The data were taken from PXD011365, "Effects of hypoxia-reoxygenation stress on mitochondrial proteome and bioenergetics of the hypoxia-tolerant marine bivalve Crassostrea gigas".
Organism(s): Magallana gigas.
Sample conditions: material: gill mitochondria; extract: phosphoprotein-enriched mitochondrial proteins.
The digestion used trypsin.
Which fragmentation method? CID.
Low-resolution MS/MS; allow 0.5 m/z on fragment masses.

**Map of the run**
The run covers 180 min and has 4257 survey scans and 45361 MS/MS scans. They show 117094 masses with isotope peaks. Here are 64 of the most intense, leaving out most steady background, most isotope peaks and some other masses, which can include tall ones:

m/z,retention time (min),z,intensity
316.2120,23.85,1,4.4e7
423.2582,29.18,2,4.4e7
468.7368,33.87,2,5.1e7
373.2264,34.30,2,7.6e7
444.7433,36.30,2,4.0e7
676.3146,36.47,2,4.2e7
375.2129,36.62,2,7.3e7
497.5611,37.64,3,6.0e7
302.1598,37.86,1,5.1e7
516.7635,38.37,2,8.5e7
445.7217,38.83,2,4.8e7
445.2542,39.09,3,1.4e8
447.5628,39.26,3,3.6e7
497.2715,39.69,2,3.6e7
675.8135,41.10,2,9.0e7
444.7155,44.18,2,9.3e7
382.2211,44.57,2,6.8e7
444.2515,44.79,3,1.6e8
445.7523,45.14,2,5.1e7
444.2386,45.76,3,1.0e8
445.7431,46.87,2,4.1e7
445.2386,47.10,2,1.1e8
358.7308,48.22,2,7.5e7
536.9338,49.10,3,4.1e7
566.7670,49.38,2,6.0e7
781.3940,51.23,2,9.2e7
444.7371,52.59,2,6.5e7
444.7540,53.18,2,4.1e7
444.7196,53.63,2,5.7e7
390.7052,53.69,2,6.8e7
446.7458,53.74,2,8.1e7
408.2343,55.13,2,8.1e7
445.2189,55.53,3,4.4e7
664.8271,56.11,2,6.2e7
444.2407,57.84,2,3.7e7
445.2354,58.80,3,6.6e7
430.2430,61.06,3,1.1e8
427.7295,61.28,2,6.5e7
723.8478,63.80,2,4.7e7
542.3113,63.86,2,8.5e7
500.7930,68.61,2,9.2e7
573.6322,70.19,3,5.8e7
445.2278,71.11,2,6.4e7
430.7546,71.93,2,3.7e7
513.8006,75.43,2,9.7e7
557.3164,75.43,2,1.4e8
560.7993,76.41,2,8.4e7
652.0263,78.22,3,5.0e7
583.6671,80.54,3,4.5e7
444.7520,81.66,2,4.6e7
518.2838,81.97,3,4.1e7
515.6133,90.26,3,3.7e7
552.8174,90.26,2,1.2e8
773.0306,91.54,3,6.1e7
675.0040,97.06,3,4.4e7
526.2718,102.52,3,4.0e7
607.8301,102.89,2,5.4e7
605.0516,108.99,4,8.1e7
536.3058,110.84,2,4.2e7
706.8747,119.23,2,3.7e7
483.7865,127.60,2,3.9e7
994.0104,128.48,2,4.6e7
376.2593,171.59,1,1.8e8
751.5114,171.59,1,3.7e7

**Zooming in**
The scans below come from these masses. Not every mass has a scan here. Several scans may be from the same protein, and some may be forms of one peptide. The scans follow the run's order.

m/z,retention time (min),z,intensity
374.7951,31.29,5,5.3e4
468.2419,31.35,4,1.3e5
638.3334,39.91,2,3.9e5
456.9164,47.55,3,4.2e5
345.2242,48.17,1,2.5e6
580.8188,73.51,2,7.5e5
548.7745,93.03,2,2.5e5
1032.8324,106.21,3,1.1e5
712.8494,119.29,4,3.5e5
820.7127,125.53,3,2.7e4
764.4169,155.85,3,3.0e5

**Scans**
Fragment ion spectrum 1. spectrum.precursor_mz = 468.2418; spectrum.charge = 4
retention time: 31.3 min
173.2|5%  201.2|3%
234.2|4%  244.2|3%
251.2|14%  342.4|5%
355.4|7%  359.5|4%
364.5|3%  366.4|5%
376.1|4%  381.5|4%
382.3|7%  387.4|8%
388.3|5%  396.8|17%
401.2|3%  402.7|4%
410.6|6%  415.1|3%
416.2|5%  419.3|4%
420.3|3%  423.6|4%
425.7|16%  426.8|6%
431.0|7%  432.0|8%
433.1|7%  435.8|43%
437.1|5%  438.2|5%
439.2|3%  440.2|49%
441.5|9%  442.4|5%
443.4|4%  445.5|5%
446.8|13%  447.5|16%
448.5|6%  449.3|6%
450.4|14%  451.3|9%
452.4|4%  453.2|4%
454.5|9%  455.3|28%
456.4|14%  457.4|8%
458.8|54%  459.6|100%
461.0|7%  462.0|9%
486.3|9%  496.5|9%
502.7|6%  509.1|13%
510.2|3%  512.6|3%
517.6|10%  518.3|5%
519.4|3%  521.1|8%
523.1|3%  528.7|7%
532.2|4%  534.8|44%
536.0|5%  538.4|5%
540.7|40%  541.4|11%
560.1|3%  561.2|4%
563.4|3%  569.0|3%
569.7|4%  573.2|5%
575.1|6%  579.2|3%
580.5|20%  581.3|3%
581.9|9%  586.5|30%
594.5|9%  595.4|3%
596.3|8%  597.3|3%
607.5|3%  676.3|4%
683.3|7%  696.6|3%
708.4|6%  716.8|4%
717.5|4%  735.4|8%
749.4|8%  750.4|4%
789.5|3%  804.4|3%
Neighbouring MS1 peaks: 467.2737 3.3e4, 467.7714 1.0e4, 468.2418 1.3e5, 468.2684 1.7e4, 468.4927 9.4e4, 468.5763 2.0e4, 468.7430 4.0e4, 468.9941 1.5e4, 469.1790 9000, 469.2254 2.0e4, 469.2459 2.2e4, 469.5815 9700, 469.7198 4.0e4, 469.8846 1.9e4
Assigned peaks: y3 +YQK at 438.2, y5 +SA at 596.3, y6 +S at 683.3, y10²⁺ at 581.9, y14³⁺ at 540.7, b2 +LH at 251.2, b10²⁺ at 594.5, b10³⁺ at 396.8, b11³⁺ +S at 425.7, y4 or y9-H2O²⁺ at 509.1, y5 M+1 at 597.3
Putative IDs:
1. LHDINDKITHSSAYQK [confident, 99%]
Protein: Tumor protein D54 (CGI_10024680, K1R5P2, Magallana gigas)

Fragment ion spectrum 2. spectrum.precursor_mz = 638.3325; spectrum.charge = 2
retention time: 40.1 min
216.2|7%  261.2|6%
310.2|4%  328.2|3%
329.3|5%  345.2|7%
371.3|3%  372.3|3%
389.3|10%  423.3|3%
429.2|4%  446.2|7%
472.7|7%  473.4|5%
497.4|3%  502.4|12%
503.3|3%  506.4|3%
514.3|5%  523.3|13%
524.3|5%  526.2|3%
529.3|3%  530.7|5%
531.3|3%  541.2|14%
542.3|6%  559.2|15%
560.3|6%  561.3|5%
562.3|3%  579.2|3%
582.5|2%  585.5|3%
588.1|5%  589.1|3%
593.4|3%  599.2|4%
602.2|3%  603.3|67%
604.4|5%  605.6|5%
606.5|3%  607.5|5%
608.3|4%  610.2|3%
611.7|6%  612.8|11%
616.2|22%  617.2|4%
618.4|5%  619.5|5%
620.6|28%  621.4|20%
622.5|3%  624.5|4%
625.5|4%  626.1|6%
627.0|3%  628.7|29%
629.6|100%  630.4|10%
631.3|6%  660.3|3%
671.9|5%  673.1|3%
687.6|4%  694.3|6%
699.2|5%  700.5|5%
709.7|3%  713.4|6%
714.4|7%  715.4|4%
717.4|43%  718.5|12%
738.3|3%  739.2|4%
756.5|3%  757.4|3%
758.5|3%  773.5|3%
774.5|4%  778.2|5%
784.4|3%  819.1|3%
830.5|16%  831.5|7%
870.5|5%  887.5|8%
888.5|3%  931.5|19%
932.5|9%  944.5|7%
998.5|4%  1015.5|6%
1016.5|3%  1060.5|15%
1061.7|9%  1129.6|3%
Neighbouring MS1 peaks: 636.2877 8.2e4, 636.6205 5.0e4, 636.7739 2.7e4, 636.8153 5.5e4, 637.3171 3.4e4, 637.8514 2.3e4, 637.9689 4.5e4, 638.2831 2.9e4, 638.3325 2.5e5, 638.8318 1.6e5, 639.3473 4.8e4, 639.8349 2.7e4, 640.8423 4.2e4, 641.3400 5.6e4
Assigned peaks: y2 +NK at 261.2, y3 +Q at 389.3, y4 +L at 502.4, y6 +TN at 717.4, y7 +L at 830.5, y8 +T at 931.5, y9 +E at 1060.5, b2 +TN at 216.2, b3 +E at 345.2, b4 +T at 446.2, b5 +L at 559.2, b6 +T at 660.3, b8 +NL at 887.5, b9 +Q at 1015.5, b10 +N at 1129.6, y3-H2O at 371.3, b3-NH3 at 328.2, b4-NH3 at 429.2, b5-H2O at 541.2, b7-H2O at 756.5, b8-NH3 at 870.5, precursor-H2O²⁺ at 629.6, y4 M+1 at 503.3, b5 M+1 at 560.3, y6 M+1 at 718.5, y7 M+1 at 831.5, b8 M+1 at 888.5, y8 M+1 at 932.5, b9 M+1 at 1016.5, y9 M+1 at 1061.7
Putative IDs:
1. TNETLTNLQNK [confident, 99%]
Protein: Tumor protein D54 (CGI_10024680, K1R5P2, Magallana gigas)

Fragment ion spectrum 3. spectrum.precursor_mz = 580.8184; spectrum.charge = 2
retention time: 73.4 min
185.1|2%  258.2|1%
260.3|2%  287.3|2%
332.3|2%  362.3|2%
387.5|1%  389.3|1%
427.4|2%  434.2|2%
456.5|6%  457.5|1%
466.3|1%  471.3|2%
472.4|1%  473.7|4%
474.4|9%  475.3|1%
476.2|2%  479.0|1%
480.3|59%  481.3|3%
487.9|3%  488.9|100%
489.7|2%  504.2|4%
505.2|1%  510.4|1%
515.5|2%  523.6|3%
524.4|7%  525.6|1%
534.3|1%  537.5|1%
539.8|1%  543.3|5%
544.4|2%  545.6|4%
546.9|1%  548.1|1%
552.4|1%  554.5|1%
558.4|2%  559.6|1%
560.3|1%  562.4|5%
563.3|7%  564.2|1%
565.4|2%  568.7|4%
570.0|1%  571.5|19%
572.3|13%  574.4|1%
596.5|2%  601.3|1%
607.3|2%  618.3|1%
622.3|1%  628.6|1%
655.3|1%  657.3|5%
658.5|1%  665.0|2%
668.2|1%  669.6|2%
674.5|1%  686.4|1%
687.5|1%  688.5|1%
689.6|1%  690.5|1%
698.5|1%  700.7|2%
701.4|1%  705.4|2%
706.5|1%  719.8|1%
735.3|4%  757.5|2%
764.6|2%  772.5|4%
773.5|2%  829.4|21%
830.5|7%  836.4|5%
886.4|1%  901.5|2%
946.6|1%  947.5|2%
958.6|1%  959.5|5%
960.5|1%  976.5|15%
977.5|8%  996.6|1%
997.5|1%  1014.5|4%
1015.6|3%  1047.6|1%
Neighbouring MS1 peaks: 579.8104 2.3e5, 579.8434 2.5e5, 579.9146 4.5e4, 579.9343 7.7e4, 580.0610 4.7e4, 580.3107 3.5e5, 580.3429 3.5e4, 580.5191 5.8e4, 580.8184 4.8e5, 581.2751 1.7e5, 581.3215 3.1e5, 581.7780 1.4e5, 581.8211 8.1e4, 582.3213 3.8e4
Assigned peaks: y2 +IK at 260.3, y5 +SPV at 543.3, y6 +N at 657.3, y7 +D at 772.5, y8 +G at 829.4, y9 +F at 976.5, y9²⁺ at 488.9, y10²⁺ +A at 524.4, b3 +LAF at 332.3, b5 +GD at 504.2, b9 at 901.5, b10 +I at 1014.5, y9-NH3 at 959.5, precursor-H2O²⁺ at 571.5, b5 M+1 at 505.2, y5 M+1 at 544.4, y7 M+1 at 773.5, y8 M+1 at 830.5, y9-NH3 M+1 at 960.5, y9 M+1 at 977.5
Putative IDs:
1. LAFGDNSPVIK [confident, 99%]
Protein: Aspartate aminotransferase (A0A8W8JXT7, Magallana gigas)

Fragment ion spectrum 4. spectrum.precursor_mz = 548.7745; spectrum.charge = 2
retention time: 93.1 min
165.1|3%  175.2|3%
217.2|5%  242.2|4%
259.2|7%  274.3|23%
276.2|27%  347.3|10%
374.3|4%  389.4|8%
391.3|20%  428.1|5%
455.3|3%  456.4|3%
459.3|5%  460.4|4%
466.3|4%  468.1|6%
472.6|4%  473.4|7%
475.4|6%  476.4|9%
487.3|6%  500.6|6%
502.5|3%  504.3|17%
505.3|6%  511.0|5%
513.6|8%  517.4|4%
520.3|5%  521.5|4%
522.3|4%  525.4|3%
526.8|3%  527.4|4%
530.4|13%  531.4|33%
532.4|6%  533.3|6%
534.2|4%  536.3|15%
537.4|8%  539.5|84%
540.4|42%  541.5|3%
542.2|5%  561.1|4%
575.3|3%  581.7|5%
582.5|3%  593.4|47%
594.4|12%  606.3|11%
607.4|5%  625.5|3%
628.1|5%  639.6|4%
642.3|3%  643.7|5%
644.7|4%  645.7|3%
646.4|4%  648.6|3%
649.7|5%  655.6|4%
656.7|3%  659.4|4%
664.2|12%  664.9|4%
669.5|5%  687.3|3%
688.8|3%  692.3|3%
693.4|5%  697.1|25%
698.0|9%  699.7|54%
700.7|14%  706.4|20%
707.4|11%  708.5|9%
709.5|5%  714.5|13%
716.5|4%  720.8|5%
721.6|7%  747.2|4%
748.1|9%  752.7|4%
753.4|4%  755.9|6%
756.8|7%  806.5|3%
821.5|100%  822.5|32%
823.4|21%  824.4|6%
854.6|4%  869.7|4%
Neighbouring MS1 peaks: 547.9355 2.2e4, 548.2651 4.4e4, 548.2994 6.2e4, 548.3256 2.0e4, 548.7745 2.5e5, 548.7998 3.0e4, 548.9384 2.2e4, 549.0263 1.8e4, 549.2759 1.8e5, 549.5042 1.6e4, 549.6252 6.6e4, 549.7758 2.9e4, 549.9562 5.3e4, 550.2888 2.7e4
Assigned peaks: y1 +R at 175.2, y2 +V at 274.3, y3 +D at 389.4, y4 +F at 536.3, y5 +G at 593.4, y6 +L at 706.4, y7 +D at 821.5, b2 +FQ at 276.2, b3 +D at 391.3, b4 +L at 504.3, b7 +GFD at 823.4, y5-H2O at 575.3, b2-NH3 at 259.2, precursor-H2O²⁺ at 539.5, b4 M+1 at 505.3, y5 M+1 at 594.4, y6 M+1 at 707.4, y7 M+1 at 822.5, b7 M+1 at 824.4
Putative IDs:
1. FQDLGFDVR [confident, 99%]
Protein: Caspase-3 (A0A8W8LQ75, Magallana gigas)

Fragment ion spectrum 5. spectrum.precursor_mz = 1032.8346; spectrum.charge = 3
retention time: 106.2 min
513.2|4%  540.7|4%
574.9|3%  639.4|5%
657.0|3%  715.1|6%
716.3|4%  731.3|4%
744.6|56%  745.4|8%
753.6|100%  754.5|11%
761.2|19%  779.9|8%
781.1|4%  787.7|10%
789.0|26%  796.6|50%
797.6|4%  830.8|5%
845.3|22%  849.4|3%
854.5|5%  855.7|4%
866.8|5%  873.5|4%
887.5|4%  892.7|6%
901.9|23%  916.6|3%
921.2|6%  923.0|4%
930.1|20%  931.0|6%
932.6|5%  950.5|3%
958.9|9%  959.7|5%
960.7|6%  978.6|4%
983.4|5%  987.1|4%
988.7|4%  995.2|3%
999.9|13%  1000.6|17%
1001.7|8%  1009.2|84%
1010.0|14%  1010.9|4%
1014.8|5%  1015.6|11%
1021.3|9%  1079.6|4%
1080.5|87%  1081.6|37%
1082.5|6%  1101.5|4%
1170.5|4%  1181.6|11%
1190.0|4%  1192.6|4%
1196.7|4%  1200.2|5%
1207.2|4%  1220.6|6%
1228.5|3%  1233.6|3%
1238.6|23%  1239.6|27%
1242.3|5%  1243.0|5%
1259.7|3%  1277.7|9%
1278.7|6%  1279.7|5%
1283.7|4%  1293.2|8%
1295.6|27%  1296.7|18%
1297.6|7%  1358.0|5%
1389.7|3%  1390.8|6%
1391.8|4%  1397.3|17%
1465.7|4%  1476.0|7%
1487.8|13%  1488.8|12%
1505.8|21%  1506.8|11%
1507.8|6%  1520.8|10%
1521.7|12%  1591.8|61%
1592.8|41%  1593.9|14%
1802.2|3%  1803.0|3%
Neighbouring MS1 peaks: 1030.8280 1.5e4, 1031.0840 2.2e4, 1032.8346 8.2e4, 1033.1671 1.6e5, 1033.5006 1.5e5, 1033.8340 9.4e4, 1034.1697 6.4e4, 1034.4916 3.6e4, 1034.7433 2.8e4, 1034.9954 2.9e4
Assigned peaks: y8 at 983.4, y9 +P at 1080.5, y10 +T at 1181.6, y11 +G at 1238.6, y12 +G at 1295.6, y14 +PI at 1505.8, y14²⁺ at 753.6, y15²⁺ +A at 789.0, y23²⁺ at 1242.3, b5 at 513.2, b14 at 1520.8, b14²⁺ at 761.2, b15 +A at 1591.8, b15²⁺ at 796.6, b16²⁺ +P at 845.3, b17²⁺ +I at 901.9, b18²⁺ +G at 930.1, b19²⁺ +G at 958.9, b20²⁺ +T at 1009.2, y11-H2O at 1220.6, y14-H2O at 1487.8, y14-H2O²⁺ at 744.6, y15-H2O²⁺ at 779.9, b20-H2O²⁺ at 999.9, y9 M+1 at 1081.6, y12 M+1 at 1296.7, y14-H2O M+1 at 1488.8, y14 M+1 at 1506.8, b14 M+1 at 1521.7, b15 M+1 at 1592.8
Putative IDs:
1. AEQALTSGNLDKEYAPIGGTPEFC[Carbamidomethyl]LESAK [confident, 99%]
Protein: a variant or close relative of Aspartate aminotransferase (A0A8W8JXT7, Magallana gigas)

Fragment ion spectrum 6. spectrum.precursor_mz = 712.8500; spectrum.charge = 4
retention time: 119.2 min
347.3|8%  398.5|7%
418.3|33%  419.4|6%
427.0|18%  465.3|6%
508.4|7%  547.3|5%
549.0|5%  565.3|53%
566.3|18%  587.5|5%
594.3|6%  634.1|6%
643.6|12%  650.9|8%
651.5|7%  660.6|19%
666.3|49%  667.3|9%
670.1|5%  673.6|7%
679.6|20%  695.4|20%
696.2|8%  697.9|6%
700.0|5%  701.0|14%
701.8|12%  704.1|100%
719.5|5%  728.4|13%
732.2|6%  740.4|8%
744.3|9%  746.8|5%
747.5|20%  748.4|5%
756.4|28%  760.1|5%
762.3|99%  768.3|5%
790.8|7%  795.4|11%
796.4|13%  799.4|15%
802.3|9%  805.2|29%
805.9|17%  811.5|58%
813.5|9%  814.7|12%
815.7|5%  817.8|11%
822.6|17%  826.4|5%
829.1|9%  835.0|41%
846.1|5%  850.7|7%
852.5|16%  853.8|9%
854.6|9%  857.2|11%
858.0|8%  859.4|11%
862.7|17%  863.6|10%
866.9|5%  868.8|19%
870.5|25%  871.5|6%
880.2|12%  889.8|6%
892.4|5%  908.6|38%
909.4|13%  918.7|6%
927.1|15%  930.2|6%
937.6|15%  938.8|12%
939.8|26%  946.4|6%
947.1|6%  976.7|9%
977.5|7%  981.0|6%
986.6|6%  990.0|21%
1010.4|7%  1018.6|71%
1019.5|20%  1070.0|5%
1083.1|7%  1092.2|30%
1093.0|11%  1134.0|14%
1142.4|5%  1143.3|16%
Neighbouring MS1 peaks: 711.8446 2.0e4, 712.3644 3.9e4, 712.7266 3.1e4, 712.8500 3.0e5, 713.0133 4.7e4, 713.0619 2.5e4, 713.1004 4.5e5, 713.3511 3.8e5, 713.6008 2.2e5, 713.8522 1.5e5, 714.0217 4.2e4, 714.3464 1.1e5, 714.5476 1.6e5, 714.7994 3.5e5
Assigned peaks: y3 +TAR at 347.3, y4 +A at 418.3, y5 +F at 565.3, y6 +T at 666.3, y7 +F at 813.5, y8 +G at 870.5, y17²⁺ at 946.4, b6 at 747.5, b16²⁺ at 908.6, b17²⁺ +Y at 990.0, b18²⁺ +G at 1018.6, b19²⁺ +F at 1092.2, b20³⁺ +T at 762.3, b21³⁺ +F at 811.5, b22³⁺ +A at 835.0, y7-H2O at 795.4, y7-NH3 at 796.4, y8-H2O at 852.5, b7-H2O at 826.4, b14²⁺ or y15-H2O²⁺ at 822.6, y4 M+1 at 419.4, y5 M+1 at 566.3, y6 M+1 at 667.3, b6 M+1 at 748.4, y8 M+1 at 871.5
Putative IDs:
1. LFKDDQPLDDNKTLGDYGFTFATAR [confident, 99%]
Protein: Elongin-B (A0A8W8KCG1, Magallana gigas)

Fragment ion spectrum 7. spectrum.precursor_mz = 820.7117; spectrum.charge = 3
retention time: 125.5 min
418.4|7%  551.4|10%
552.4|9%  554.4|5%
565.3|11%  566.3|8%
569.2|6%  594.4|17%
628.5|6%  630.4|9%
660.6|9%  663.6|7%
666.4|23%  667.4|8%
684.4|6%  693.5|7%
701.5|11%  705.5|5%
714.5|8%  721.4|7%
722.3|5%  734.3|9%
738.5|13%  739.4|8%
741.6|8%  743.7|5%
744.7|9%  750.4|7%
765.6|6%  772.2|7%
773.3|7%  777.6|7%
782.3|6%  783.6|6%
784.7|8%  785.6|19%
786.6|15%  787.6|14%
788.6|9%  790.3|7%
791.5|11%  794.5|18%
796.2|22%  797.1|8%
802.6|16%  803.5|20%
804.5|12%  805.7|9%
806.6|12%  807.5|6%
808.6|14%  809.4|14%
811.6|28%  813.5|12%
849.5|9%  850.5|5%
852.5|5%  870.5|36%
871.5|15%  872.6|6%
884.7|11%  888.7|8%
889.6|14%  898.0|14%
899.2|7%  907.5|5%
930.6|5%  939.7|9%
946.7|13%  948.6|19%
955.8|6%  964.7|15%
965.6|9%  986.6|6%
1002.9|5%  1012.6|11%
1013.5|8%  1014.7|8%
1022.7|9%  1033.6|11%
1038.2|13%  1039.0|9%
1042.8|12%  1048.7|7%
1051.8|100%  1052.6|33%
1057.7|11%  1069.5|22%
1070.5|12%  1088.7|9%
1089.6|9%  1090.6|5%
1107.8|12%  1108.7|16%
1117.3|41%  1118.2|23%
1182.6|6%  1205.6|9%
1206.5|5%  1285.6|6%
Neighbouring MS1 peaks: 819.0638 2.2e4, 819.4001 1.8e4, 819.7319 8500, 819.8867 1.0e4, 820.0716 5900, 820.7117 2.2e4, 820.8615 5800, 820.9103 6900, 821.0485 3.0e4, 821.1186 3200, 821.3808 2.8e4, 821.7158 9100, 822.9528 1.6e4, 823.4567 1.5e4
Relative to scan 6, this peptide measures about 388.26 Da lighter. Shared peaks include that scan's y4, y5, y6, y7, y8 and y17²⁺. Moved by the same mass, divided by the ion's charge: scan 6's b16²⁺ to 714.5 (b13²⁺ here), b17²⁺ to 796.2 (b14²⁺ here), b19²⁺ to 898.0 (b16²⁺ here).
Assigned peaks: y4 at 418.4, y5 +F at 565.3, y6 +T at 666.4, y7 +F at 813.5, y8 +G at 870.5, y9 +Y at 1033.6, y11 +GD at 1205.6, y17²⁺ at 946.7, y19²⁺ +PL at 1051.8, b5 at 569.2, b6 +D at 684.4, b11²⁺ at 628.5, b13²⁺ +GD at 714.5, b14²⁺ +Y at 796.2, b16²⁺ +GF at 898.0, b17²⁺ +T at 948.6, b19²⁺ +FA at 1057.7, y8-H2O at 852.5, y19³⁺ or y13-H2O²⁺ at 701.5, y6 M+1 at 667.4, y8 M+1 at 871.5, y11 M+1 at 1206.5
Putative IDs:
1. DDQPLDDNKTLGDYGFTFATAR [confident, 99%]
Protein: Elongin-B (A0A8W8KCG1, Magallana gigas)

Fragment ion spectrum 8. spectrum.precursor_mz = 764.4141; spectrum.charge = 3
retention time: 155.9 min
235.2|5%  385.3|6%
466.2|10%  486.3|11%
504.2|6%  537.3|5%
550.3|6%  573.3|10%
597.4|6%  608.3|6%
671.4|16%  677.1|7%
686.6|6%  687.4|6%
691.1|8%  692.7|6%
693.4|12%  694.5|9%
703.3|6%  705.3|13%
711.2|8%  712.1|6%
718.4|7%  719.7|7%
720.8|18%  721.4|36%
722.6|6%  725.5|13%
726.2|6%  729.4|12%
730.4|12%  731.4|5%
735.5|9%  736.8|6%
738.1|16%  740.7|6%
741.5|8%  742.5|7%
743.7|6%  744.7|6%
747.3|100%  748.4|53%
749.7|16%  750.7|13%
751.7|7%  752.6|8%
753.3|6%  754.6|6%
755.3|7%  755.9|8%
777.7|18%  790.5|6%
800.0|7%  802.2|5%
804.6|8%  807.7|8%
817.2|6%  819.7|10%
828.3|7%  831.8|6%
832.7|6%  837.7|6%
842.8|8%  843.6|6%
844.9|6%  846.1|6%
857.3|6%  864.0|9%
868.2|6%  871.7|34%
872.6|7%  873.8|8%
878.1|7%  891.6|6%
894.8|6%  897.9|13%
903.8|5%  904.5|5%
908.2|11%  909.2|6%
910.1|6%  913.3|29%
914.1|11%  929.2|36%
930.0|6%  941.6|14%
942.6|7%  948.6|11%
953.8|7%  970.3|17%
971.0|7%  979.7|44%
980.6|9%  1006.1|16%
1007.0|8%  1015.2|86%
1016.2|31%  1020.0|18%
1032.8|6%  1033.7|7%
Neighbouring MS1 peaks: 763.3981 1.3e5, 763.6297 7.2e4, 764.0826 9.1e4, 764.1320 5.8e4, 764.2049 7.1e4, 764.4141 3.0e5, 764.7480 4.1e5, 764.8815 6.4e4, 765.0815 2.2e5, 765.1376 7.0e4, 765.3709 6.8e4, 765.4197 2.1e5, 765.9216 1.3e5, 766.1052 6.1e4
Assigned peaks: y7 at 790.5, y13²⁺ at 721.4, y14²⁺ +L at 777.7, y16²⁺ +GM at 871.7, y17²⁺ +D at 929.2, y18²⁺ +T at 979.7, y19²⁺ +A at 1015.2, b5 at 550.3, b7 +GM at 738.1, b9 +LP at 948.6
Putative IDs:
1. VYATDGMLPLDVLIVPFKGDK [confident, 99%]
Protein: Caspase-3 (A0A8W8LQ75, Magallana gigas)

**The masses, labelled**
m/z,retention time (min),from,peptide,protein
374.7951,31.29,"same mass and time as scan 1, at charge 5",LHDINDKITHSSAYQK,Tumor protein D54 (K1R5P2)
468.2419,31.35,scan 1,LHDINDKITHSSAYQK,Tumor protein D54 (K1R5P2)
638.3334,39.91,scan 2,TNETLTNLQNK,Tumor protein D54 (K1R5P2)
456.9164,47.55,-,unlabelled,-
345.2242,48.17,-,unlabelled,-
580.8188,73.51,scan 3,LAFGDNSPVIK,Aspartate aminotransferase (A0A8W8JXT7)
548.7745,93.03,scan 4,FQDLGFDVR,Caspase-3 (A0A8W8LQ75)
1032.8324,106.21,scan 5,AEQALTSGNLDKEYAPIGGTPEFC[Carbamidomethyl]LESAK,a variant or close relative of Aspartate aminotransferase (A0A8W8JXT7)
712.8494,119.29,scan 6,LFKDDQPLDDNKTLGDYGFTFATAR,Elongin-B (A0A8W8KCG1)
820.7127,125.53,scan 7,DDQPLDDNKTLGDYGFTFATAR,Elongin-B (A0A8W8KCG1)
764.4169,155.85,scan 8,VYATDGMLPLDVLIVPFKGDK,Caspase-3 (A0A8W8LQ75)

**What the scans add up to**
- Scans 1 and 2: 2 peptides of Tumor protein D54 (CGI_10024680, K1R5P2, Magallana gigas). These scans cover residues 147-157 and 171-186 of its 280 residues.
- Scans 3 and 5: 2 peptides of Aspartate aminotransferase (A0A8W8JXT7, Magallana gigas) or of its close relatives.
- Scans 4 and 8: 2 peptides of Caspase-3 (A0A8W8LQ75, Magallana gigas). These scans cover residues 93-101 and 142-162 of its 308 residues.
- Scans 6 and 7: 2 peptides of Elongin-B (A0A8W8KCG1, Magallana gigas). These scans cover residues 44-68 of its 120 residues.